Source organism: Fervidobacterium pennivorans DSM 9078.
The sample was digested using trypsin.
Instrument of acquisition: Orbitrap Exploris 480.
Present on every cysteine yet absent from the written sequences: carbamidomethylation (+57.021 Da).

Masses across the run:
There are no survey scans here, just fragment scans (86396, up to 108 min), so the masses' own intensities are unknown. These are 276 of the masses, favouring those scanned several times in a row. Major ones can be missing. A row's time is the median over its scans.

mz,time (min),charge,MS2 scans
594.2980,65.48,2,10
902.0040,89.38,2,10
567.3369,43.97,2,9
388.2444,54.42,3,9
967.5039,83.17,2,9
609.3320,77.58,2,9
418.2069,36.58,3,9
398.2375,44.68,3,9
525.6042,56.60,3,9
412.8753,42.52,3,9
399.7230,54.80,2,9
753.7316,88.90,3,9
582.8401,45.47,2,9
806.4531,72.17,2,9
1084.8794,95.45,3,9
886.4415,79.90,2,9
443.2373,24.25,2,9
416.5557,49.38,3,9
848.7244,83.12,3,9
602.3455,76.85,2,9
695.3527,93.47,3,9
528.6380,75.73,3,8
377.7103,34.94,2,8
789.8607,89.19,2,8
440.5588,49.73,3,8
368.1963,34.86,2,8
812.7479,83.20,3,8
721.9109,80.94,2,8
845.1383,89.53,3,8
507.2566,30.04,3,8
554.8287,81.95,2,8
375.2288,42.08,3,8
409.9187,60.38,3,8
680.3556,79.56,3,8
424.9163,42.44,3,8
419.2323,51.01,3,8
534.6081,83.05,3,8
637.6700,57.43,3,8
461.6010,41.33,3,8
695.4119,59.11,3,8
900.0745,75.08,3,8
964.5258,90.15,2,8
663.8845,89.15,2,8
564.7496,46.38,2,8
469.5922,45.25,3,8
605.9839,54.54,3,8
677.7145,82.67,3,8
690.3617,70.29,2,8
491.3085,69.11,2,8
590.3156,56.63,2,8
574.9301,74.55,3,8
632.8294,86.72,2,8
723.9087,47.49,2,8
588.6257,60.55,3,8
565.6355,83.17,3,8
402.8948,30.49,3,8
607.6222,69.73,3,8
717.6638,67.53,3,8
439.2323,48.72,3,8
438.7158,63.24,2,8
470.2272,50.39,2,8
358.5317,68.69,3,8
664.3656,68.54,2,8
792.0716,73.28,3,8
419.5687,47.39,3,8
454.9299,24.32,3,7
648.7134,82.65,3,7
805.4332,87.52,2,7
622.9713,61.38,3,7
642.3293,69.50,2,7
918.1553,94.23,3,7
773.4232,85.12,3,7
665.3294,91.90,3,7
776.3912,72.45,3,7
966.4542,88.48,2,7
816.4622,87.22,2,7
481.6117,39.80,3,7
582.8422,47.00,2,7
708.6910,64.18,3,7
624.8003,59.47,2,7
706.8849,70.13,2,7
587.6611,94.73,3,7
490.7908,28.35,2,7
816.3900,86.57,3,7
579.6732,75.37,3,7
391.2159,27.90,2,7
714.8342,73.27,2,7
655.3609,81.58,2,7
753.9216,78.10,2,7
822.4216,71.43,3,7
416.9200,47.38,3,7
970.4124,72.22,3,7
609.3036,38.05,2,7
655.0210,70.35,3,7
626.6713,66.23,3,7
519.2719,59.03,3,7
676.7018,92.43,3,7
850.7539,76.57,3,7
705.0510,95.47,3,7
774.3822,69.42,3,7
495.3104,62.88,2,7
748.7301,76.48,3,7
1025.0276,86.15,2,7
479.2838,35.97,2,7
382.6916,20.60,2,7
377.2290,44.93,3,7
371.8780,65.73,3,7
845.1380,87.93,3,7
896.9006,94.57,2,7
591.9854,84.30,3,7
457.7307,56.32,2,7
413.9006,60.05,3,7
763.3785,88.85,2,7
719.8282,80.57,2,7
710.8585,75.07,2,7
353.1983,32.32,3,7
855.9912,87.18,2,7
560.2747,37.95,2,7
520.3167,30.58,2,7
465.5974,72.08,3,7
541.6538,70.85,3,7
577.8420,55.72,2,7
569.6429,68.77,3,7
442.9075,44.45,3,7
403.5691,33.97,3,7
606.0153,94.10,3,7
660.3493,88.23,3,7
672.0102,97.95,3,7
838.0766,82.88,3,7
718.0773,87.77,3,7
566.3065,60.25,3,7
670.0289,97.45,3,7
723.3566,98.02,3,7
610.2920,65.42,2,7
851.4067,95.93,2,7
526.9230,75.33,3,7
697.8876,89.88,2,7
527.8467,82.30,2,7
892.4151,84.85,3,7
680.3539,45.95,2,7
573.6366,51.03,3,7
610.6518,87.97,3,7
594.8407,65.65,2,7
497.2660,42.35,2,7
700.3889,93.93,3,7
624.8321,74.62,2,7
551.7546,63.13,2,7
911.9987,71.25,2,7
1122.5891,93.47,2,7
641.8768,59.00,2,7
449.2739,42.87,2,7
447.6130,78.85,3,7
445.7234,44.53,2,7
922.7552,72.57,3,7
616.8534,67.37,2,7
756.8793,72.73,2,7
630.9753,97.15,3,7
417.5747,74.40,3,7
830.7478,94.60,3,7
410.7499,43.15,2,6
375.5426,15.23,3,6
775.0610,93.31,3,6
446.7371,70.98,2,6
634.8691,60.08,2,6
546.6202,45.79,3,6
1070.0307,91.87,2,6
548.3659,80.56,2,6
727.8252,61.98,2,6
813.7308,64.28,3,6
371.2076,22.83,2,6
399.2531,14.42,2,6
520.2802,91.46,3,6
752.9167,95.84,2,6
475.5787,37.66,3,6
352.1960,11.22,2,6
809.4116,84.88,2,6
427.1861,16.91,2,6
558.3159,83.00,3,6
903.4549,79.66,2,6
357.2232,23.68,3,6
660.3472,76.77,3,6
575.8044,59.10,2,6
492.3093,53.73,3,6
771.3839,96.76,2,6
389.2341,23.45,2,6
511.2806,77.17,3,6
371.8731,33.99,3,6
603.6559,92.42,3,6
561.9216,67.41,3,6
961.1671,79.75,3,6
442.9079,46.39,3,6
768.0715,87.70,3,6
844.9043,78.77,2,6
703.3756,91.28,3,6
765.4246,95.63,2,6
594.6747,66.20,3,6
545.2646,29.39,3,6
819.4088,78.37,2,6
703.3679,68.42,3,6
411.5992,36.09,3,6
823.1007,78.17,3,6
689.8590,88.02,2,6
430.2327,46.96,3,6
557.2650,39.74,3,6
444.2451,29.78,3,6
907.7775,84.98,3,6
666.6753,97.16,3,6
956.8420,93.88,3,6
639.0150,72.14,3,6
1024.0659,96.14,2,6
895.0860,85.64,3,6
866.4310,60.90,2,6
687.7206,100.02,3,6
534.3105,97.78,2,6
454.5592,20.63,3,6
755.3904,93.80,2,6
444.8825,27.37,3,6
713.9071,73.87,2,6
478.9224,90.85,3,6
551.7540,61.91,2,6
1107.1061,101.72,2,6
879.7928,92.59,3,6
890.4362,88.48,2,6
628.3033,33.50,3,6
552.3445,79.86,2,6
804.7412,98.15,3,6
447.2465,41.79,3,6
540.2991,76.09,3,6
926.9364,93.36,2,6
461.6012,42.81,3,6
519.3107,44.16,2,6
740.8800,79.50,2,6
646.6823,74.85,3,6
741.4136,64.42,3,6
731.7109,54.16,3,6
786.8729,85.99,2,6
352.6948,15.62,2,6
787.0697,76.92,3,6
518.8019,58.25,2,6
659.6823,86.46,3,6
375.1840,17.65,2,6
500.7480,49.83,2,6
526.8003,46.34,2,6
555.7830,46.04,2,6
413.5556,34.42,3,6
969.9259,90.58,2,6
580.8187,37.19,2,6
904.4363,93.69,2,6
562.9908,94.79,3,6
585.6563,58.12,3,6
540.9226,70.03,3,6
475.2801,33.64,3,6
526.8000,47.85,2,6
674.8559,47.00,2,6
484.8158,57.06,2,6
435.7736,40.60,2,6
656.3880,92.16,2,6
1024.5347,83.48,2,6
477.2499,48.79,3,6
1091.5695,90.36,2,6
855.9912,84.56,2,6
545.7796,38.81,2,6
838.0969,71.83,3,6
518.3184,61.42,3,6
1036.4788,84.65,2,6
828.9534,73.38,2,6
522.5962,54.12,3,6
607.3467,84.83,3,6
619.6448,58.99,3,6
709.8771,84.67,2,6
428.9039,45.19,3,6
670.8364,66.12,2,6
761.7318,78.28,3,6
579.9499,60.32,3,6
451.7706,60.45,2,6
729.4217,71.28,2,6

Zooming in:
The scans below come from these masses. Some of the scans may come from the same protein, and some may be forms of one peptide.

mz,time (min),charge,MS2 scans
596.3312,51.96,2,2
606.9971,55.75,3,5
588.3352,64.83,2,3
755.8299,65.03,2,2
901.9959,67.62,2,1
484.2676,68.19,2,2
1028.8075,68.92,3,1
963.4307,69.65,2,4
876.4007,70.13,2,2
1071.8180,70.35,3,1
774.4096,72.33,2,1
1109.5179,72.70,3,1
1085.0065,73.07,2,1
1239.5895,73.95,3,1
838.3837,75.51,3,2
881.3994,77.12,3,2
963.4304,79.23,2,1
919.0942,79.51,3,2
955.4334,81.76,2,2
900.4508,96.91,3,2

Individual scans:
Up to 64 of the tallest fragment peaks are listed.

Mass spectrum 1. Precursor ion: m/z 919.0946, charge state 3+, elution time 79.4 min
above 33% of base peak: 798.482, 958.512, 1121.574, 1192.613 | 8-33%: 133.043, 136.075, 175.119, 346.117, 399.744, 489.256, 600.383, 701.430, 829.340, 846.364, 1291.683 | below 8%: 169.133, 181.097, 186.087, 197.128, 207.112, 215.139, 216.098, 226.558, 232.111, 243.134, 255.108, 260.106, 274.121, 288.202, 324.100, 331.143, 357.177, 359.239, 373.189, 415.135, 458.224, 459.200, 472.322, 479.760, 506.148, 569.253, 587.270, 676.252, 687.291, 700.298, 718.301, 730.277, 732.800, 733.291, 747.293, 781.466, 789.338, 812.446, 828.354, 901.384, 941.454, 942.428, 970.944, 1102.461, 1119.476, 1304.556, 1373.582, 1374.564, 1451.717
Fragment assignments:
175.119 y1 +R
288.202 y2 +I
359.239 y3 +A
472.322 y4 +L
600.383 y6 +GA
701.430 y7 +T
798.482 y8 +P
399.744 y8++
958.512 y9 +C
479.760 y9++
1121.574 y10 +Y
1192.613 y11 +A
1291.683 y12 +V
1451.717 y13 +C
243.134 b2 +LE
357.177 b3 +N
458.224 b4 +T
587.270 b5 +E
747.293 b6 +C
846.364 b7 +V
1119.476 b9 +LC
1304.556 b11 +GQ
569.253 b5-H2O
730.277 b6-NH3
828.354 b7-H2O
829.340 b7-NH3
942.428 b8-NH3
1102.461 b9-NH3
215.139 a2
186.087 internal GQ
216.098 internal NT
232.111 internal CV-CO
260.106 internal CV
274.121 internal LC
324.100 internal YC
331.143 internal LCG
346.117 internal CGQ
373.189 internal CVL
459.200 internal LCGQ
506.148 internal CGQC
133.043 imm. C(cam)
136.075 imm. Y
Ranked matches: {"LENTECVLCGQCVAYCPTGALAIR": 0.99}

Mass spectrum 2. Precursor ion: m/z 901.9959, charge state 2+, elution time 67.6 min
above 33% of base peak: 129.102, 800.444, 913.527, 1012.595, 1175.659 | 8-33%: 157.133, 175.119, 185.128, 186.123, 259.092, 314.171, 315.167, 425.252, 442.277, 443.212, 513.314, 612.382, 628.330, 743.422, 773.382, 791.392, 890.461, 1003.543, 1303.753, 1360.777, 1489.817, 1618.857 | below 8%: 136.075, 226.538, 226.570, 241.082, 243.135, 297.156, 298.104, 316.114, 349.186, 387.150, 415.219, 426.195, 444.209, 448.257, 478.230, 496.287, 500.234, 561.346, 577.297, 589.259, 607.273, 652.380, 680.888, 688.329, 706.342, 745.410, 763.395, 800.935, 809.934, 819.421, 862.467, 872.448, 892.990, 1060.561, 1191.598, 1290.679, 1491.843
Fragment assignments:
175.119 y1 +R
442.277 y4 +PAV
513.314 y5 +A
612.382 y6 +V
743.422 y7 +M
800.444 y8 +G
913.527 y9 +I
1012.595 y10 +V
1175.659 y11 +Y
1303.753 y12 +K
652.380 y12++
1360.777 y13 +G
680.888 y13++
1489.817 y14 +E
745.410 y14++
1618.857 y15 +E
809.934 y15++
185.128 b2 +AI
314.171 b3 +E
443.212 b4 +E
500.234 b5 +G
628.330 b6 +K
791.392 b7 +Y
890.461 b8 +V
1003.543 b9 +I
1060.561 b10 +G
1191.598 b11 +M
1290.679 b12 +V
425.252 y4-NH3
496.287 y5-NH3
800.935 y15-H2O++
773.382 b7-H2O
872.448 b8-H2O
157.133 a2
415.219 a4
763.395 a7
862.467 a8
892.990 precursor-H2O++
186.123 internal GK
241.082 internal EE-H2O
243.135 internal IE
259.092 internal EE
297.156 internal EGK-H2O
298.104 internal EEG-H2O
315.167 internal EGK
316.114 internal EEG
349.186 internal GKY
444.209 internal EEGK
448.257 internal GKYV
478.230 internal EGKY
136.075 imm. Y
Ranked matches: {"AIEEGKYVIGMVAPAVR": 0.99}

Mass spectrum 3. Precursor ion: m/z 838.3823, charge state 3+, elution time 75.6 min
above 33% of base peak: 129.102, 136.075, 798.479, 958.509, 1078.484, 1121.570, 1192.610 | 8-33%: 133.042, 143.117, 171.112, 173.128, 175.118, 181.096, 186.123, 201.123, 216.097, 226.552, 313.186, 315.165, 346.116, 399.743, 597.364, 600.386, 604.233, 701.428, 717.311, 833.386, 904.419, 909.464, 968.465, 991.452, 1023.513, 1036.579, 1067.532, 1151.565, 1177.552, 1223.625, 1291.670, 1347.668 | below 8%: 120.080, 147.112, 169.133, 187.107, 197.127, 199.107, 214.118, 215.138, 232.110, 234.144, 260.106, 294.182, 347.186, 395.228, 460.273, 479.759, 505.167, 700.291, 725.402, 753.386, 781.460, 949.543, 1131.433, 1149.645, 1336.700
Relative to scan 1, this peptide measures about 242.14 Da lighter. Recurring here: that scan's y7, y8, y8++, y9, y9++, y10, y11 and y12. Shifted by that mass: scan 1's b6 to 505.167 (b4 here), b7 to 604.233 (b5 here).
Fragment assignments:
175.118 y1 +R
600.386 y6
701.428 y7 +T
798.479 y8 +P
399.743 y8++
958.509 y9 +C
479.759 y9++
1121.570 y10 +Y
1192.610 y11 +A
1291.670 y12 +V
216.097 b2 +NT
505.167 b4 +EC
604.233 b5 +V
717.311 b6 +L
781.460 y8-NH3
700.291 b6-NH3
313.186 internal GALA
346.116 internal CGQ
133.042 imm. C(cam)
136.075 imm. Y
Ranked matches: {"NTECVLCGQCVAYCPTGALAIR": 0.99}

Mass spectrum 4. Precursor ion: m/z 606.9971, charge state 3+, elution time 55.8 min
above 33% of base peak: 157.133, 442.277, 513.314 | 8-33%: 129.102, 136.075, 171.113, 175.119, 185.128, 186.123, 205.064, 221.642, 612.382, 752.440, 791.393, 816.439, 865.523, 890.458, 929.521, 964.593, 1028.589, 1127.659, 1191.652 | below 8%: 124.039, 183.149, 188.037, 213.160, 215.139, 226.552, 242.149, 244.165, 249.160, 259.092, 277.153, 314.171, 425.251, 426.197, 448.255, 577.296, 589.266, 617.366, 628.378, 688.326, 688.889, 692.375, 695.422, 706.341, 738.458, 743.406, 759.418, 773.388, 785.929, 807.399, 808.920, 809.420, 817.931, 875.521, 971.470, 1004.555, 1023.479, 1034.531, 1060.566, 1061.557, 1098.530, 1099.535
Compared with scan 2, the neutral mass is about 15.99 Da heavier. Shared peaks include scan 2's b3, b7, b8, b10, y1, y4, y5 and y6. Shifted by that mass: that scan's y7 to 759.418, y8 to 816.439, y9 to 929.521, y10 to 1028.589, y11 to 1191.652.
Fragment assignments:
175.119 y1 +R
442.277 y4 +PAV
221.642 y4++
513.314 y5 +A
612.382 y6 +V
759.418 y7 +M[Oxidation]
816.439 y8 +G
929.521 y9 +I
1028.589 y10 +V
1191.652 y11 +Y
688.889 y13++ +GK
817.931 y15++ +EE
185.128 b2 +AI
314.171 b3 +E
791.393 b7
890.458 b8 +V
1060.566 b10 +IG
425.251 y4-NH3
695.422 y7-CH4SO
752.440 y8-CH4SO
865.523 y9-CH4SO
964.593 y10-CH4SO
1127.659 y11-CH4SO
785.929 y15-CH4SO++
808.920 y15-H2O++
809.420 y15-NH3++
157.133 a2
171.113 internal IG
186.123 internal GK
205.064 internal GM[Oxidation]
213.160 internal VI
259.092 internal EE
448.255 internal GKYV
136.075 imm. Y
Ranked matches: {"AIEEGKYVIGM[Oxidation]VAPAVR": 0.99}

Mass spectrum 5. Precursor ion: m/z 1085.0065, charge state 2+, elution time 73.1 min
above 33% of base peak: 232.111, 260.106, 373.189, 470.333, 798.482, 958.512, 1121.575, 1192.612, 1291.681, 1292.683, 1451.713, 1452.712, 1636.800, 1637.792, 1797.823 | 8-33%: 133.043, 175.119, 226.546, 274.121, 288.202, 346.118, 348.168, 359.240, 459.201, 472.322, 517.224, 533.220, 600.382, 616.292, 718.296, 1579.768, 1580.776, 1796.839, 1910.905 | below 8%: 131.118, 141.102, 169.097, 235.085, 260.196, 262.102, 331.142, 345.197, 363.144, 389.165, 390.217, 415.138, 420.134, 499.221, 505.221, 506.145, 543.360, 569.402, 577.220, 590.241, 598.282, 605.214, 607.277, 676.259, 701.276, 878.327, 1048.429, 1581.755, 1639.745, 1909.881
Relative to scan 3, the neutral mass is about 344.13 Da lighter. Recurring here: scan 3's y1, y6, y8, y9, y10, y11 and y12. Moved by the same mass: scan 3's b5 to 260.106 (b2 here), b6 to 373.189 (b3 here).
Fragment assignments:
175.119 y1 +R
288.202 y2 +I
359.240 y3 +A
472.322 y4 +L
543.360 y5 +A
600.382 y6 +G
798.482 y8 +PT
958.512 y9 +C
1121.575 y10 +Y
1192.612 y11 +A
1291.681 y12 +V
1451.713 y13 +C
1579.768 y14 +Q
1636.800 y15 +G
260.106 b2 +CV
373.189 b3 +L
533.220 b4 +C
590.241 b5 +G
718.296 b6 +Q
878.327 b7 +C
1048.429 b9 +VA
701.276 b6-NH3
133.043 a1
232.111 a2
345.197 a3
505.221 a4
274.121 internal LC
331.142 internal LCG
346.118 internal CGQ
459.201 internal LCGQ
506.145 internal CGQC
1292.683 y12 M+1
1452.712 y13 M+1
1580.776 y14 M+1
1637.792 y15 M+1
Ranked matches: {"CVLCGQCVAYCPTGALAIR": 0.99}

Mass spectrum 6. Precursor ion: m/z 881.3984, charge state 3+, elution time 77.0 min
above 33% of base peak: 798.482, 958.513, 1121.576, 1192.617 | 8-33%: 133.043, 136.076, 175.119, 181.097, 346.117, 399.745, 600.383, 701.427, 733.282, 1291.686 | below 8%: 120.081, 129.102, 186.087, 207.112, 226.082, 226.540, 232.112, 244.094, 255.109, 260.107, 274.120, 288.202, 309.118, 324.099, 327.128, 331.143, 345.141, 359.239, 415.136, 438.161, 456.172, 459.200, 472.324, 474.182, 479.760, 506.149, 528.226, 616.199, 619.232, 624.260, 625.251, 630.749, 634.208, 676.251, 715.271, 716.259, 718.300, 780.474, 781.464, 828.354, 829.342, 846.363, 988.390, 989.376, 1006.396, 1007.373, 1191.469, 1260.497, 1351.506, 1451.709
Compared with scan 1, the neutral mass is about 113.09 Da lighter. The peaks in common include scan 1's y8, y8++, y9, y9++, y10, y11, y12 and y13. Shifted by that mass: scan 1's b3 to 244.094 (b2 here), b4 to 345.141 (b3 here), b5 to 474.182 (b4 here), b6 to 634.208 (b5 here), b7 to 733.282 (b6 here).
Fragment assignments:
175.119 y1 +R
288.202 y2 +I
359.239 y3 +A
472.324 y4 +L
600.383 y6 +GA
701.427 y7 +T
798.482 y8 +P
399.745 y8++
958.513 y9 +C
479.760 y9++
1121.576 y10 +Y
1192.617 y11 +A
1291.686 y12 +V
1451.709 y13 +C
244.094 b2 +EN
345.141 b3 +T
474.182 b4 +E
634.208 b5 +C
733.282 b6 +V
846.363 b7 +L
1006.396 b8 +C
1191.469 b10 +GQ
1351.506 b11 +C
780.474 y8-H2O
781.464 y8-NH3
226.082 b2-H2O
327.128 b3-H2O
456.172 b4-H2O
616.199 b5-H2O
715.271 b6-H2O
716.259 b6-NH3
828.354 b7-H2O
829.342 b7-NH3
988.390 b8-H2O
989.376 b8-NH3
186.087 internal GQ
232.112 internal CV-CO
260.107 internal CV
274.120 internal LC
324.099 internal YC
331.143 internal LCG
346.117 internal CGQ
459.200 internal LCGQ
506.149 internal CGQC
133.043 imm. C(cam)
136.076 imm. Y
Ranked matches: {"ENTECVLCGQCVAYCPTGALAIR": 0.99}

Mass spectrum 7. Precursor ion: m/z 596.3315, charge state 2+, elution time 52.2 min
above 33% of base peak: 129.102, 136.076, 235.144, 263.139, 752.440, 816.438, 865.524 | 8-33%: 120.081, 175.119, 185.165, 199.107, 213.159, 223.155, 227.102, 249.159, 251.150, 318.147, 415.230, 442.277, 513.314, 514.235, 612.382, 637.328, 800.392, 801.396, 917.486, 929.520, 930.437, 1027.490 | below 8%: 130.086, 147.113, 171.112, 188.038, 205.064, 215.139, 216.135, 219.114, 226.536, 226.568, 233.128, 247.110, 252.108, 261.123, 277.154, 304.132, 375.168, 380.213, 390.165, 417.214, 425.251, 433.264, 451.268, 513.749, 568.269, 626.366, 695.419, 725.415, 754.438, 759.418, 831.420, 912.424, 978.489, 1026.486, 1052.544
Against scan 4, this peptide measures about 627.32 Da lighter. The peaks in common include scan 4's y1, y4, y5, y6, y7, y8 and y9. Moved by the same mass: scan 4's b8 to 263.139 (b2 here).
Fragment assignments:
175.119 y1 +R
442.277 y4 +PAV
513.314 y5 +A
612.382 y6 +V
759.418 y7 +M[Oxidation]
380.213 y7++
816.438 y8 +G
929.520 y9 +I
263.139 b2 +YV
425.251 y4-NH3
695.419 y7-CH4SO
752.440 y8-CH4SO
865.524 y9-CH4SO
415.230 b4-H2O
235.144 a2
171.112 internal IG
185.165 internal VI-CO
205.064 internal GM[Oxidation]
213.159 internal VI
219.114 internal M[Oxidation]V-CO
247.110 internal M[Oxidation]V
304.132 internal GM[Oxidation]V
318.147 internal IGM[Oxidation]
375.168 internal GM[Oxidation]VA
417.214 internal VIGM[Oxidation]
136.076 imm. Y
Ranked matches: {"YVIGM[Oxidation]VAPAVR": 0.99}
Likely also present: YPEYGEYIR, 2+, precursor 595.28. Ions: b2 261.123, b3 390.165, y3 451.268, y5 637.328, y6 800.392, y8 1026.486

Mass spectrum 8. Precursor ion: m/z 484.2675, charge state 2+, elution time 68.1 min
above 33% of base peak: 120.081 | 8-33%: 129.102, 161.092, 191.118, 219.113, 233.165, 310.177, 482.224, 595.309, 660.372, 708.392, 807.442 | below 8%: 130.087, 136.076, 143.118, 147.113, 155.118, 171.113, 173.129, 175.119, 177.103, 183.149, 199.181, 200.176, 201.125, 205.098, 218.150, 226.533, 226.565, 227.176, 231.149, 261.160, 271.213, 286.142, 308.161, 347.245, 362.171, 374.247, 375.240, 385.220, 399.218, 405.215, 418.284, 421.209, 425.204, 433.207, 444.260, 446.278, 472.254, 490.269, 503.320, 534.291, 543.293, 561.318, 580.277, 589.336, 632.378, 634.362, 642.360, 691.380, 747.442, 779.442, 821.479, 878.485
Fragment assignments:
161.092 y2 +AA
308.161 y3 +F
375.240 b3 +KVF
490.269 b4 +D
589.336 b5 +V
660.372 b6 +A
807.442 b7 +F
878.485 b8 +A
472.254 b4-H2O
642.360 b6-H2O
200.176 a2
347.245 a3
632.378 a6
779.442 a7
143.118 internal VA-CO
171.113 internal VA
191.118 internal AF-CO
219.113 internal AF
286.142 internal DVA
362.171 internal VFD
433.207 internal FDVA
120.081 imm. F
Ranked matches: {"KVFDVAFAA": 0.99}

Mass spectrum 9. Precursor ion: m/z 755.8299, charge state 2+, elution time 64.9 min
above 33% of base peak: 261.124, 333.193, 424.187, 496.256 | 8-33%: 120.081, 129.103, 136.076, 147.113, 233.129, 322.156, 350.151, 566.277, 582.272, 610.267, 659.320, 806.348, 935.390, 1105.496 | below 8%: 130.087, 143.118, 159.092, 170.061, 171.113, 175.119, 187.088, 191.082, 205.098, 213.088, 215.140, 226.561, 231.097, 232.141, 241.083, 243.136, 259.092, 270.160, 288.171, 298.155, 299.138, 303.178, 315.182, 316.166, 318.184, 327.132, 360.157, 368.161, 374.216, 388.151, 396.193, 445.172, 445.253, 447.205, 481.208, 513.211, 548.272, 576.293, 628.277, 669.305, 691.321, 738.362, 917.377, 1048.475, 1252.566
Fragment assignments:
175.119 y1 +R
232.141 y2 +G
303.178 y3 +A
374.216 y4 +A
445.253 y5 +A
576.293 y6 +M
691.321 y7 +D
806.348 y8 +D
935.390 y9 +E
1048.475 y10 +L
1105.496 y11 +G
1252.566 y12 +F
259.092 b2 +EE
917.377 y9-H2O
241.083 b2-H2O
388.151 b3-H2O
445.172 b4-H2O
231.097 a2
120.081 imm. F
Ranked matches: {"EEFGLEDDMAAAGR": 0.99}

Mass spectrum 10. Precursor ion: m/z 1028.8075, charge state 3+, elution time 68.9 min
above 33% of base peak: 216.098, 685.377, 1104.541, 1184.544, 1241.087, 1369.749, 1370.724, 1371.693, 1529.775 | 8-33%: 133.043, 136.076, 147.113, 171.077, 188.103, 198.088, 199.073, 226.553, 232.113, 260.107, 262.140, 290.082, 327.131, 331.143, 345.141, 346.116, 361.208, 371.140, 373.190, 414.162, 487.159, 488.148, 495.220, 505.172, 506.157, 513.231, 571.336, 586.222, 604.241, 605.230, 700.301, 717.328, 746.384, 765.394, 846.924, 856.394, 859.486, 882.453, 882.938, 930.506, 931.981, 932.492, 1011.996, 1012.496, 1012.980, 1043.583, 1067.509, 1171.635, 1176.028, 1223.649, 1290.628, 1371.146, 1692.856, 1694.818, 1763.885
Against scan 3, the neutral mass is about 571.28 Da heavier. Recurring here: that scan's b2, b4, b5 and b6. Shifted by that mass, divided by the ion's charge: scan 3's y1 to 746.384 (y6 here), y8 to 1369.749 (y13 here), y8++ to 685.377 (y13++ here), y9 to 1529.775 (y14 here), y9++ to 765.394 (y14++ here).
Fragment assignments:
147.113 y1 +K
262.140 y2 +D
361.208 y3 +V
746.384 y6 +RND
930.506 y8 +AI
1043.583 y9 +L
1171.635 y11 +GA
1369.749 y13 +PT
685.377 y13++
1529.775 y14 +C
765.394 y14++
1692.856 y15 +Y
846.924 y15++
1763.885 y16 +A
882.453 y16++
931.981 y17++ +V
1011.996 y18++ +C
1104.541 y20++ +GQ
1184.544 y21++ +C
1241.087 y22++ +L
1290.628 y23++ +V
216.098 b2 +NT
345.141 b3 +E
505.172 b4 +C
604.241 b5 +V
717.328 b6 +L
1067.509 y19-NH3++
1176.028 y21-NH3++
198.088 b2-H2O
199.073 b2-NH3
327.131 b3-H2O
487.159 b4-H2O
488.148 b4-NH3
586.222 b5-H2O
700.301 b6-NH3
188.103 a2
232.113 internal CV-CO
260.107 internal CV
290.082 internal EC
331.143 internal LCG
346.116 internal CGQ
373.190 internal CVL
133.043 imm. C(cam)
136.076 imm. Y
1012.496 y18++ M+1
Ranked matches: {"NTECVLCGQCVAYCPTGALAIRNDVDK": 0.99}

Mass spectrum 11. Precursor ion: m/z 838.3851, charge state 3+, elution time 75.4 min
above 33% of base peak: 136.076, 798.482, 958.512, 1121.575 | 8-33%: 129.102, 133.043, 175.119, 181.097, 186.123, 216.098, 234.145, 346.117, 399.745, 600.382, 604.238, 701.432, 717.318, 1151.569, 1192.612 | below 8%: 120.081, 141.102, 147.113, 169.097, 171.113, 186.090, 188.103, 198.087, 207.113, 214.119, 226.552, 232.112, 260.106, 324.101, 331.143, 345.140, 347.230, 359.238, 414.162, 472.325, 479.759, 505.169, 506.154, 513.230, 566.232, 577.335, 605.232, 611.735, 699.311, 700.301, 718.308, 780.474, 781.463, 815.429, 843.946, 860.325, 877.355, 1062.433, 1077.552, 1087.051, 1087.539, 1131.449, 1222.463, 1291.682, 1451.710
The same precursor as scan 3 and at about the same time. Shared peaks include scan 3's y7, y8, y8++, y9, y9++, y10, y11 and y12.
Fragment assignments:
175.119 y1 +R
359.238 y3 +AI
472.325 y4 +L
600.382 y6 +GA
701.432 y7 +T
798.482 y8 +P
399.745 y8++
958.512 y9 +C
479.759 y9++
1121.575 y10 +Y
1192.612 y11 +A
1291.682 y12 +V
1451.710 y13 +C
216.098 b2 +NT
345.140 b3 +E
505.169 b4 +C
604.238 b5 +V
717.318 b6 +L
877.355 b7 +C
1062.433 b9 +GQ
1222.463 b10 +C
780.474 y8-H2O
781.463 y8-NH3
198.087 b2-H2O
699.311 b6-H2O
700.301 b6-NH3
860.325 b7-NH3
188.103 a2
171.113 internal VA
232.112 internal CV-CO
260.106 internal CV
324.101 internal YC
331.143 internal LCG
346.117 internal CGQ
133.043 imm. C(cam)
136.076 imm. Y
Ranked matches: {"NTECVLCGQCVAYCPTGALAIR": 0.99}

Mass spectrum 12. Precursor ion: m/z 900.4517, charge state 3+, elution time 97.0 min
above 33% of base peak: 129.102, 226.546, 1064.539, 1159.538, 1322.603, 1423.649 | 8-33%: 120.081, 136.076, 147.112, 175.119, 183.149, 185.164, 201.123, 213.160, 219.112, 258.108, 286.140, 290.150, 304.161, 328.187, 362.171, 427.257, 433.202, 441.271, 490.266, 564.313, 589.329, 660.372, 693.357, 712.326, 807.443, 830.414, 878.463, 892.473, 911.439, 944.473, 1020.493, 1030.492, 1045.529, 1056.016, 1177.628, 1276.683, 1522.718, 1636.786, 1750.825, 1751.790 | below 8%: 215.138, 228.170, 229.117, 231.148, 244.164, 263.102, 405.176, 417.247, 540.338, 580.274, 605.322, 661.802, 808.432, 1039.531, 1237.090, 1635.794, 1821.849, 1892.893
Relative to scan 8, the neutral mass is about 1731.81 Da heavier. Shared peaks include scan 8's b4, b5, b6 and b7. Shifted by that mass: scan 8's y2 to 1892.893 (y16 here).
Fragment assignments:
175.119 y1 +R
304.161 y2 +E
417.247 y3 +I
564.313 y4 +F
693.357 y5 +E
830.414 y6 +H
1030.492 y8 +EA
1159.538 y9 +E
580.274 y9++
1322.603 y10 +Y
661.802 y10++
1423.649 y11 +T
712.326 y11++
1522.718 y12 +V
1635.794 y13 +L
1750.825 y14 +D
1821.849 y15 +A
911.439 y15++
1892.893 y16 +A
1020.493 y17++ +F
1056.016 y18++ +A
228.170 b2 +KV
490.266 b4 +FD
589.329 b5 +V
660.372 b6 +A
807.443 b7 +F
878.463 b8 +A
1064.539 b10 +AD
1177.628 b11 +L
1276.683 b12 +V
185.164 internal LV-CO
201.123 internal VT
213.160 internal LV
219.112 internal AF
229.117 internal DL
258.108 internal AAD
263.102 internal FD
286.140 internal DVA
290.150 internal AFA
328.187 internal DLV
362.171 internal VFD
405.176 internal FAAD
120.081 imm. F
136.076 imm. Y
1636.786 y13 M+1
Ranked matches: {"KVFDVAFAADLVTYEEAHEFIER": 0.99}

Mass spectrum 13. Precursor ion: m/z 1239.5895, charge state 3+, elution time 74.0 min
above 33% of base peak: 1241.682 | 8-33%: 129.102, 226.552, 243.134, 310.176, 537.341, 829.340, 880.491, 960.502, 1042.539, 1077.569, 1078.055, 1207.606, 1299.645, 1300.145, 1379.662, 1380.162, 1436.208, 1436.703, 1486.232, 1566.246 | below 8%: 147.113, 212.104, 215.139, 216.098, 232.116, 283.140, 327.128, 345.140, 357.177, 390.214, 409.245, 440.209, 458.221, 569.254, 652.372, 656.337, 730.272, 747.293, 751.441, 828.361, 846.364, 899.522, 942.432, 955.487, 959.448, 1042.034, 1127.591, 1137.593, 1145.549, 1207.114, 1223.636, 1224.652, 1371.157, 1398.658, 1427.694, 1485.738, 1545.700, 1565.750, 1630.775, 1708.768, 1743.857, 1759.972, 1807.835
Against scan 1, the neutral mass is about 961.48 Da heavier. Recurring here: scan 1's b2, b3, b4, b6 and b7. Moved by the same mass, divided by the ion's charge: that scan's y8 to 1759.972 (y16 here), y8++ to 880.491 (y16++ here), y9++ to 960.502 (y17++ here).
Fragment assignments:
147.113 y1 +K
310.176 y2 +Y
409.245 y3 +V
537.341 y4 +K
652.372 y5 +D
751.441 y6 +V
1759.972 y16
880.491 y16++
960.502 y17++ +C
1042.034 y18++ +Y
1077.569 y19++ +A
1207.114 y21++ +CV
1299.645 y23++ +GQ
1379.662 y24++ +C
1436.208 y25++ +L
1485.738 y26++ +V
1565.750 y27++ +C
243.134 b2 +LE
357.177 b3 +N
458.221 b4 +T
747.293 b6 +EC
846.364 b7 +V
959.448 b8 +L
129.102 y1-H2O
1371.157 y24-NH3++
1427.694 y25-NH3++
440.209 b4-H2O
569.254 b5-H2O
730.272 b6-NH3
828.361 b7-H2O
829.340 b7-NH3
942.432 b8-NH3
215.139 a2
327.128 internal ENT-H2O
345.140 internal ENT
1042.539 y18++ M+1
1207.606 y21++ M+1
1300.145 y23++ M+1
1380.162 y24++ M+1
1436.703 y25++ M+1
1486.232 y26++ M+1
1566.246 y27++ M+1
Ranked matches: {"LENTECVLCGQCVAYCPTGALAIRNDVDKVYK": 0.99}

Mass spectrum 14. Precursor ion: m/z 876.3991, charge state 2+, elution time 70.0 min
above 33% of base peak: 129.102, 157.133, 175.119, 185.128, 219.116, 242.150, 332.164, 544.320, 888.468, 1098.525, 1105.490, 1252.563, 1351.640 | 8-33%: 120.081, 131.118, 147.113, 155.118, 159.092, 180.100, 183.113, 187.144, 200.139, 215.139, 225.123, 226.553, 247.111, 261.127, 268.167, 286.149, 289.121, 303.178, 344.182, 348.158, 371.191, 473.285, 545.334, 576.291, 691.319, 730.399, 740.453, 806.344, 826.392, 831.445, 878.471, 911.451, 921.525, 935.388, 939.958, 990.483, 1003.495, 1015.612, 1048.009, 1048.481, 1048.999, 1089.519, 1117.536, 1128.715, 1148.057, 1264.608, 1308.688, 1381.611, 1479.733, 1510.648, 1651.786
Compared with scan 9, the neutral mass is about 241.14 Da heavier. Shared peaks include that scan's y3, y6, y7, y8, y9, y10, y11 and y12.
Fragment assignments:
175.119 y1 +R
303.178 y3 +AG
576.291 y6 +MAA
691.319 y7 +D
806.344 y8 +D
935.388 y9 +E
1048.481 y10 +L
1105.490 y11 +G
1252.563 y12 +F
1381.611 y13 +E
1510.648 y14 +E
242.150 b2 +LQ
371.191 b3 +E
286.149 y3-NH3
225.123 b2-NH3
120.081 imm. F
Ranked matches: {"LQEEFGLEDDMAAAGR": 0.99}

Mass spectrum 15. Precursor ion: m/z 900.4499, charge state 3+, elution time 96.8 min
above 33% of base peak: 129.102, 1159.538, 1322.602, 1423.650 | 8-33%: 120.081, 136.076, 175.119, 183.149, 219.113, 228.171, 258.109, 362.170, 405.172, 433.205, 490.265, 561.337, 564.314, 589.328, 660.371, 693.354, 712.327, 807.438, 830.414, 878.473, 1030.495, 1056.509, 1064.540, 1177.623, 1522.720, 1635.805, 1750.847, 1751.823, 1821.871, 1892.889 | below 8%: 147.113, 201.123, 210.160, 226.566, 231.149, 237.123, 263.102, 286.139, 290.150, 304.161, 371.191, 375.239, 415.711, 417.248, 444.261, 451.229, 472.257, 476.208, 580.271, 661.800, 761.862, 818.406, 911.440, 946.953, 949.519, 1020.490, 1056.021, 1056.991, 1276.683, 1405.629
The same precursor as scan 12 and at about the same time. Shared peaks include scan 12's y11, y11++, y12, y13, y15, y15++, y16 and y17++.
Fragment assignments:
175.119 y1 +R
304.161 y2 +E
417.248 y3 +I
564.314 y4 +F
693.354 y5 +E
830.414 y6 +H
415.711 y6++
451.229 y7++ +A
1030.495 y8 +E
1159.538 y9 +E
580.271 y9++
1322.602 y10 +Y
661.800 y10++
1423.650 y11 +T
712.327 y11++
1522.720 y12 +V
761.862 y12++
1635.805 y13 +L
818.406 y13++
1821.871 y15 +AD
911.440 y15++
1892.889 y16 +A
946.953 y16++
1020.490 y17++ +F
228.171 b2 +KV
375.239 b3 +F
490.265 b4 +D
589.328 b5 +V
660.371 b6 +A
807.438 b7 +F
878.473 b8 +A
949.519 b9 +A
1064.540 b10 +D
1177.623 b11 +L
1276.683 b12 +V
1405.629 y11-H2O
210.160 b2-H2O
472.257 b4-H2O
237.123 b4-NH3++
561.337 a5
201.123 internal VT
219.113 internal AF
258.109 internal AAD
263.102 internal FD
286.139 internal DVA
290.150 internal AFA
362.170 internal VFD
371.191 internal AADL
433.205 internal FDVA
120.081 imm. F
136.076 imm. Y
Ranked matches: {"KVFDVAFAADLVTYEEAHEFIER": 0.99}

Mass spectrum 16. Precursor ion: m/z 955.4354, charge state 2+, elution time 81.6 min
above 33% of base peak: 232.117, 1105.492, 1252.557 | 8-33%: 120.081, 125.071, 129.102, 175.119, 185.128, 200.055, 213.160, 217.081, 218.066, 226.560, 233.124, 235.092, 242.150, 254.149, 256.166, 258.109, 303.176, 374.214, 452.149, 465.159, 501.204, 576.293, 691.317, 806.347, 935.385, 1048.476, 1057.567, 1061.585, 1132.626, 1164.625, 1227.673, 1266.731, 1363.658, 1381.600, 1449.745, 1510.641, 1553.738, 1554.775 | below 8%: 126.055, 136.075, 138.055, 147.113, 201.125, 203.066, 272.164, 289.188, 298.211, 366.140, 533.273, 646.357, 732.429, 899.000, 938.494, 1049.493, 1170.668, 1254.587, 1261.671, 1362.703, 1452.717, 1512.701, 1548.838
Compared with scan 14, the neutral mass is about 158.07 Da heavier. The peaks in common include that scan's y7, y8, y9, y10, y11, y12, y13 and y14.
Fragment assignments:
175.119 y1 +R
303.176 y3 +AG
374.214 y4 +A
576.293 y6 +MA
691.317 y7 +D
806.347 y8 +D
935.385 y9 +E
1048.476 y10 +L
1105.492 y11 +G
1252.557 y12 +F
1381.600 y13 +E
1510.641 y14 +E
272.164 b3 +ASL
254.149 b3-H2O
120.081 imm. F
Ranked matches: {"ASLQEEFGLEDDMAAAGR": 0.99}

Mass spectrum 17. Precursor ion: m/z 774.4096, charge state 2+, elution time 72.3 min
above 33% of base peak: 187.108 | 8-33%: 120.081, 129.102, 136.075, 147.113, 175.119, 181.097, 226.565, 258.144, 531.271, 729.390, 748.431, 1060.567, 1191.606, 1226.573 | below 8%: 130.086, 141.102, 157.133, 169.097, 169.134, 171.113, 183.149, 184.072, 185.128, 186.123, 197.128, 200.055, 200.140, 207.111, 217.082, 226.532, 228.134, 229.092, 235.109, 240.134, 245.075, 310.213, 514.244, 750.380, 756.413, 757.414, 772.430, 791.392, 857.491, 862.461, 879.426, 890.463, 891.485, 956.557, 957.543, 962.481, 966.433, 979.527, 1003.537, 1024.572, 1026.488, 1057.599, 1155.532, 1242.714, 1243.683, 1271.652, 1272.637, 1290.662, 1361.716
Compared with scan 2, the neutral mass is about 255.17 Da lighter. Shared peaks include scan 2's b2, b7, b8, b9, b10, b11 and b12. Shifted by that mass: that scan's y4 to 187.108 (y2 here), y5 to 258.144 (y3 here).
Fragment assignments:
187.108 y2 +PA
258.144 y3 +A
185.128 b2 +AI
791.392 b7
890.463 b8 +V
1003.537 b9 +I
1060.567 b10 +G
1191.606 b11 +M
1290.662 b12 +V
1361.716 b13 +A
169.097 y2-H2O
240.134 y3-H2O
157.133 a2
862.461 a8
136.075 imm. Y
Ranked matches: {"AIEEGKYVIGMVAPA": 0.99}

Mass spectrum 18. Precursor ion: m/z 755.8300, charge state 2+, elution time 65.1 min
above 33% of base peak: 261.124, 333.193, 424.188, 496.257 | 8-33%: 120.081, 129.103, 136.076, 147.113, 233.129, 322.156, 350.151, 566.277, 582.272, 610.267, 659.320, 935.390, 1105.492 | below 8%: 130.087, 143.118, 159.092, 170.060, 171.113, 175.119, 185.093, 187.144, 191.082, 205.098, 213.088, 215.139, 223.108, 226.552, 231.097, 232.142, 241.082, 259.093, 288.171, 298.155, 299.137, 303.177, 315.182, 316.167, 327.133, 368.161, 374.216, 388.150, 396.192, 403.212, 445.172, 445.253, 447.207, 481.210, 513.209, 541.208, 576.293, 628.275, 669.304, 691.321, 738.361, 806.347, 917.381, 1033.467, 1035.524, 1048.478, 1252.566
Same precursor as scan 9 and at about the same time. Recurring here: that scan's y5, y6, y7, y8, y9, y10, y11 and y12.
Fragment assignments:
175.119 y1 +R
232.142 y2 +G
303.177 y3 +A
374.216 y4 +A
445.253 y5 +A
576.293 y6 +M
691.321 y7 +D
806.347 y8 +D
935.390 y9 +E
1048.478 y10 +L
1105.492 y11 +G
1252.566 y12 +F
259.093 b2 +EE
917.381 y9-H2O
241.082 b2-H2O
388.150 b3-H2O
445.172 b4-H2O
231.097 a2
120.081 imm. F
Ranked matches: {"EEFGLEDDMAAAGR": 0.90}

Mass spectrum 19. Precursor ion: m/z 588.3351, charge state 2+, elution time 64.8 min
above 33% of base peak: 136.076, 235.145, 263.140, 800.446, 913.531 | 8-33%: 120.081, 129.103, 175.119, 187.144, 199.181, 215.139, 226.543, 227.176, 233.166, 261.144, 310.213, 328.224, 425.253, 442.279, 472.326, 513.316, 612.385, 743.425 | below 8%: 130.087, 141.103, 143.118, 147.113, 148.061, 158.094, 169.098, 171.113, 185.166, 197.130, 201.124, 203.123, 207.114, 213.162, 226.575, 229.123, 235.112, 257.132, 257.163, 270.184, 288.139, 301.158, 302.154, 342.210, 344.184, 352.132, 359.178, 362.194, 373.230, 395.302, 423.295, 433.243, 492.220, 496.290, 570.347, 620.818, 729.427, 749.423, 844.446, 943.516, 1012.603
Relative to scan 7, the neutral mass is about 15.99 Da lighter. Recurring here: scan 7's b2, y1, y4, y5 and y6. Shifted by that mass: scan 7's y7 to 743.425, y8 to 800.446, y9 to 913.531.
Fragment assignments:
175.119 y1 +R
442.279 y4 +PAV
513.316 y5 +A
257.163 y5++
612.385 y6 +V
743.425 y7 +M
800.446 y8 +G
913.531 y9 +I
1012.603 y10 +V
263.140 b2 +YV
433.243 b4 +IG
158.094 y1-NH3
425.253 y4-NH3
496.290 y5-NH3
235.145 a2
141.103 internal AP-CO
143.118 internal IG-CO
169.098 internal AP
171.113 internal IG
185.166 internal VI-CO
213.162 internal VI
270.184 internal VIG
288.139 internal GMV
302.154 internal IGM
359.178 internal GMVA
136.076 imm. Y
Ranked matches: {"YVIGMVAPAVR": 0.99}

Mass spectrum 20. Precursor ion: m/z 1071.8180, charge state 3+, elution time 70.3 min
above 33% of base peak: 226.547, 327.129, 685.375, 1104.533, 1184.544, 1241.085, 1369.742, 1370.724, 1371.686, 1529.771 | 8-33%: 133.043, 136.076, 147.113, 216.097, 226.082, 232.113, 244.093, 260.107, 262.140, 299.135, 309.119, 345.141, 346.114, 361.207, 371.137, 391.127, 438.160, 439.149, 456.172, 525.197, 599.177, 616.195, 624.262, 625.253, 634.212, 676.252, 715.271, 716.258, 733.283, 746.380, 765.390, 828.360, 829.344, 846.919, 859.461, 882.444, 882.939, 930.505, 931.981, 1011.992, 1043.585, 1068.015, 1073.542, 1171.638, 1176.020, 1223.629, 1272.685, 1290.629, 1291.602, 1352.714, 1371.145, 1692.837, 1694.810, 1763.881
Compared with scan 10, the neutral mass is about 129.03 Da heavier. The peaks in common include scan 10's y16, y16++, y17++, y18++, y20++, y21++, y22++ and y23++. Moved by the same mass: that scan's b4 to 634.212 (b5 here), b5 to 733.283 (b6 here).
Fragment assignments:
147.113 y1 +K
262.140 y2 +D
361.207 y3 +V
746.380 y6 +RND
859.461 y7 +I
930.505 y8 +A
1043.585 y9 +L
1171.638 y11 +GA
1272.685 y12 +T
1369.742 y13 +P
685.375 y13++
1529.771 y14 +C
765.390 y14++
1692.837 y15 +Y
846.919 y15++
1763.881 y16 +A
882.444 y16++
931.981 y17++ +V
1011.992 y18++ +C
1104.533 y20++ +GQ
1184.544 y21++ +C
1241.085 y22++ +L
1290.629 y23++ +V
244.093 b2 +EN
345.141 b3 +T
634.212 b5 +EC
733.283 b6 +V
1352.714 y13-NH3
1176.020 y21-NH3++
226.082 b2-H2O
327.129 b3-H2O
456.172 b4-H2O
616.195 b5-H2O
715.271 b6-H2O
716.258 b6-NH3
828.360 b7-H2O
829.344 b7-NH3
216.097 a2
232.113 internal CV-CO
260.107 internal CV
391.127 internal TEC
133.043 imm. C(cam)
136.076 imm. Y
882.939 y16++ M+1
Ranked matches: {"ENTECVLCGQCVAYCPTGALAIRNDVDK": 0.99}

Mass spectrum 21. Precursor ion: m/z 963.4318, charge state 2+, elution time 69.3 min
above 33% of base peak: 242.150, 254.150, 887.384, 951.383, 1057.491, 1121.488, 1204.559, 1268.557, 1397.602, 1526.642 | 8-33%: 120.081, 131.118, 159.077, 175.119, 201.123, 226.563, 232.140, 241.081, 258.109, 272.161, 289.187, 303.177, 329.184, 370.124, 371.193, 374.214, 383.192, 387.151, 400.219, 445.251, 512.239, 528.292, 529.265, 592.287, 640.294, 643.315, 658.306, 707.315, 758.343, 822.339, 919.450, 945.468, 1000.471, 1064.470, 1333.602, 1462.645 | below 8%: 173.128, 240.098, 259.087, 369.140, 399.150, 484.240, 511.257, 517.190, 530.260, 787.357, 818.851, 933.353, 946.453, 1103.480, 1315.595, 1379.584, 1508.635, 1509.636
Relative to scan 16, this peptide measures about 15.99 Da heavier. Recurring here: scan 16's b3, y1, y3 and y4. Moved by the same mass: that scan's y6 to 592.287, y7 to 707.315, y8 to 822.339, y9 to 951.383, y10 to 1064.470.
Fragment assignments:
175.119 y1 +R
232.140 y2 +G
303.177 y3 +A
374.214 y4 +A
445.251 y5 +A
592.287 y6 +M[Oxidation]
707.315 y7 +D
822.339 y8 +D
951.383 y9 +E
1064.470 y10 +L
1121.488 y11 +G
1268.557 y12 +F
1397.602 y13 +E
1526.642 y14 +E
159.077 b2 +AS
272.161 b3 +L
400.219 b4 +Q
529.265 b5 +E
658.306 b6 +E
528.292 y6-CH4SO
643.315 y7-CH4SO
758.343 y8-CH4SO
887.384 y9-CH4SO
1000.471 y10-CH4SO
1057.491 y11-CH4SO
1103.480 y11-H2O
1204.559 y12-CH4SO
1333.602 y13-CH4SO
1379.584 y13-H2O
1462.645 y14-CH4SO
1508.635 y14-H2O
818.851 y15-H2O++
254.150 b3-H2O
383.192 b4-NH3
512.239 b5-NH3
640.294 b6-H2O
787.357 b7-H2O
173.128 internal SL-CO
201.123 internal SL
240.098 internal QE-H2O
242.150 internal LQ
258.109 internal QE
329.184 internal SLQ
369.140 internal QEE-H2O
371.193 internal LQE
387.151 internal QEE
120.081 imm. F
1509.636 y14-H2O M+1
Ranked matches: {"ASLQEEFGLEDDM[Oxidation]AAAGR": 0.99}

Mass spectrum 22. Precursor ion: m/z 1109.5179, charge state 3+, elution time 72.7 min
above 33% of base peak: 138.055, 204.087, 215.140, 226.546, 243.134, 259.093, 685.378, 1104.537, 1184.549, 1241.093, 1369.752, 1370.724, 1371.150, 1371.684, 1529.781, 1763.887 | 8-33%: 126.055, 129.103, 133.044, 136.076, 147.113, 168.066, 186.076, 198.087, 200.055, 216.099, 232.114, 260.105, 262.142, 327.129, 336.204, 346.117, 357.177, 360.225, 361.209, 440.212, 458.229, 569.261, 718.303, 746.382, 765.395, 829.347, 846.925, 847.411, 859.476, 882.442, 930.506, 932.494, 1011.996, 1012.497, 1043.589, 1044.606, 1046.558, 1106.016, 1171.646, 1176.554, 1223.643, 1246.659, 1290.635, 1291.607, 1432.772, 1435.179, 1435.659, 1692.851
Against scan 20, the neutral mass is about 113.10 Da heavier. Recurring here: that scan's y15++, y16, y16++, y18++, y20++, y21++, y22++ and y23++. Moved by the same mass: that scan's b3 to 458.229 (b4 here).
Fragment assignments:
147.113 y1 +K
262.142 y2 +D
361.209 y3 +V
746.382 y6 +RND
859.476 y7 +I
930.506 y8 +A
1043.589 y9 +L
1171.646 y11 +GA
1369.752 y13 +PT
685.378 y13++
1529.781 y14 +C
765.395 y14++
1692.851 y15 +Y
846.925 y15++
1763.887 y16 +A
882.442 y16++
1011.996 y18++ +CV
1104.537 y20++ +GQ
1184.549 y21++ +C
1241.093 y22++ +L
1290.635 y23++ +V
1435.179 y25++ +EC
243.134 b2 +LE
357.177 b3 +N
458.229 b4 +T
129.103 y1-H2O
440.212 b4-H2O
569.261 b5-H2O
829.347 b7-NH3
215.140 a2
198.087 internal NT-H2O
216.099 internal NT
346.117 internal CGQ
133.044 imm. C(cam)
136.076 imm. Y
1012.497 y18++ M+1
Ranked matches: {"LENTECVLCGQCVAYCPTGALAIRNDVDK": 0.99}

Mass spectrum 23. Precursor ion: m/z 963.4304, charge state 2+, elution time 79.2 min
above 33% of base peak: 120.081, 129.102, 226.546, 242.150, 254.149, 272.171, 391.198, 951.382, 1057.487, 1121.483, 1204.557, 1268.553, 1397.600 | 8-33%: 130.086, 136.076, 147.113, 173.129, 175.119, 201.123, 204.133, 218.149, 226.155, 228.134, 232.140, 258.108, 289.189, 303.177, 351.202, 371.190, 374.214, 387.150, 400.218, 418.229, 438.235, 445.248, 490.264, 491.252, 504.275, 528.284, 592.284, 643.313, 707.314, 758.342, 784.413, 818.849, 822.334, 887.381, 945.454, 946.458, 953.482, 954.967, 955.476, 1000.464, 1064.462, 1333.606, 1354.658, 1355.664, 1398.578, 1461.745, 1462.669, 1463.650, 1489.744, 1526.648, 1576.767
Same precursor as scan 21, but 10 min later. Recurring here: that scan's y7, y8, y9, y10, y11, y12, y13 and y14.
Fragment assignments:
175.119 y1 +R
232.140 y2 +G
303.177 y3 +A
374.214 y4 +A
445.248 y5 +A
592.284 y6 +M[Oxidation]
707.314 y7 +D
822.334 y8 +D
951.382 y9 +E
1064.462 y10 +L
1121.483 y11 +G
1268.553 y12 +F
1397.600 y13 +E
1526.648 y14 +E
400.218 b4
528.284 y6-CH4SO
643.313 y7-CH4SO
758.342 y8-CH4SO
887.381 y9-CH4SO
1000.464 y10-CH4SO
1057.487 y11-CH4SO
1204.557 y12-CH4SO
1333.606 y13-CH4SO
818.849 y15-H2O++
254.149 b3-H2O
371.190 internal LQE
387.150 internal QEE
120.081 imm. F
Ranked matches: {"ASLQEEFGLEDDM[Oxidation]AAAGR": 0.99}

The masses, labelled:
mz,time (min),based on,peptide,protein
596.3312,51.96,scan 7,YVIGM[Oxidation]VAPAVR,"Hydrogenase, Fe-only (H9UBT3)"
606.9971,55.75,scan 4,AIEEGKYVIGM[Oxidation]VAPAVR,"Hydrogenase, Fe-only (H9UBT3)"
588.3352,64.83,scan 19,YVIGMVAPAVR,"Hydrogenase, Fe-only (H9UBT3)"
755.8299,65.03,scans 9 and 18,EEFGLEDDMAAAGR,"Hydrogenase, Fe-only (H9UBT3)"
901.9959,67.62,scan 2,AIEEGKYVIGMVAPAVR,"Hydrogenase, Fe-only (H9UBT3)"
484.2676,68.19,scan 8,KVFDVAFAA,"Hydrogenase, Fe-only (H9UBT3)"
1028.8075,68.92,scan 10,NTECVLCGQCVAYCPTGALAIRNDVDK,"Hydrogenase, Fe-only (H9UBT3)"
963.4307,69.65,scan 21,ASLQEEFGLEDDM[Oxidation]AAAGR,"Hydrogenase, Fe-only (H9UBT3)"
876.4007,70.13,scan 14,LQEEFGLEDDMAAAGR,"Hydrogenase, Fe-only (H9UBT3)"
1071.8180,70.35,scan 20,ENTECVLCGQCVAYCPTGALAIRNDVDK,"Hydrogenase, Fe-only (H9UBT3)"
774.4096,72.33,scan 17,AIEEGKYVIGMVAPA,"Hydrogenase, Fe-only (H9UBT3)"
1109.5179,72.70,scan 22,LENTECVLCGQCVAYCPTGALAIRNDVDK,"Hydrogenase, Fe-only (H9UBT3)"
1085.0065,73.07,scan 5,CVLCGQCVAYCPTGALAIR,"Hydrogenase, Fe-only (H9UBT3)"
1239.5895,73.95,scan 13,LENTECVLCGQCVAYCPTGALAIRNDVDKVYK,"Hydrogenase, Fe-only (H9UBT3)"
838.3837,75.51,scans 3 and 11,NTECVLCGQCVAYCPTGALAIR,"Hydrogenase, Fe-only (H9UBT3)"
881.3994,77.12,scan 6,ENTECVLCGQCVAYCPTGALAIR,"Hydrogenase, Fe-only (H9UBT3)"
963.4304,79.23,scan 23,ASLQEEFGLEDDM[Oxidation]AAAGR,"Hydrogenase, Fe-only (H9UBT3)"
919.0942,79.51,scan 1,LENTECVLCGQCVAYCPTGALAIR,"Hydrogenase, Fe-only (H9UBT3)"
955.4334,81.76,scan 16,ASLQEEFGLEDDMAAAGR,"Hydrogenase, Fe-only (H9UBT3)"
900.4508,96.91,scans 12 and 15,KVFDVAFAADLVTYEEAHEFIER,"Hydrogenase, Fe-only (H9UBT3)"

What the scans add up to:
- Scans 1, 2, 3, 4, 5, 6, 7, 8, 9, 10, 11, 12, 13, 14, 15, 16, 17, 18, 19, 20, 21, 22 and 23: 16 peptides of Hydrogenase, Fe-only (Ferpe_0862, H9UBT3). These scans cover residues 182-248 and 260-282 of its 668 residues.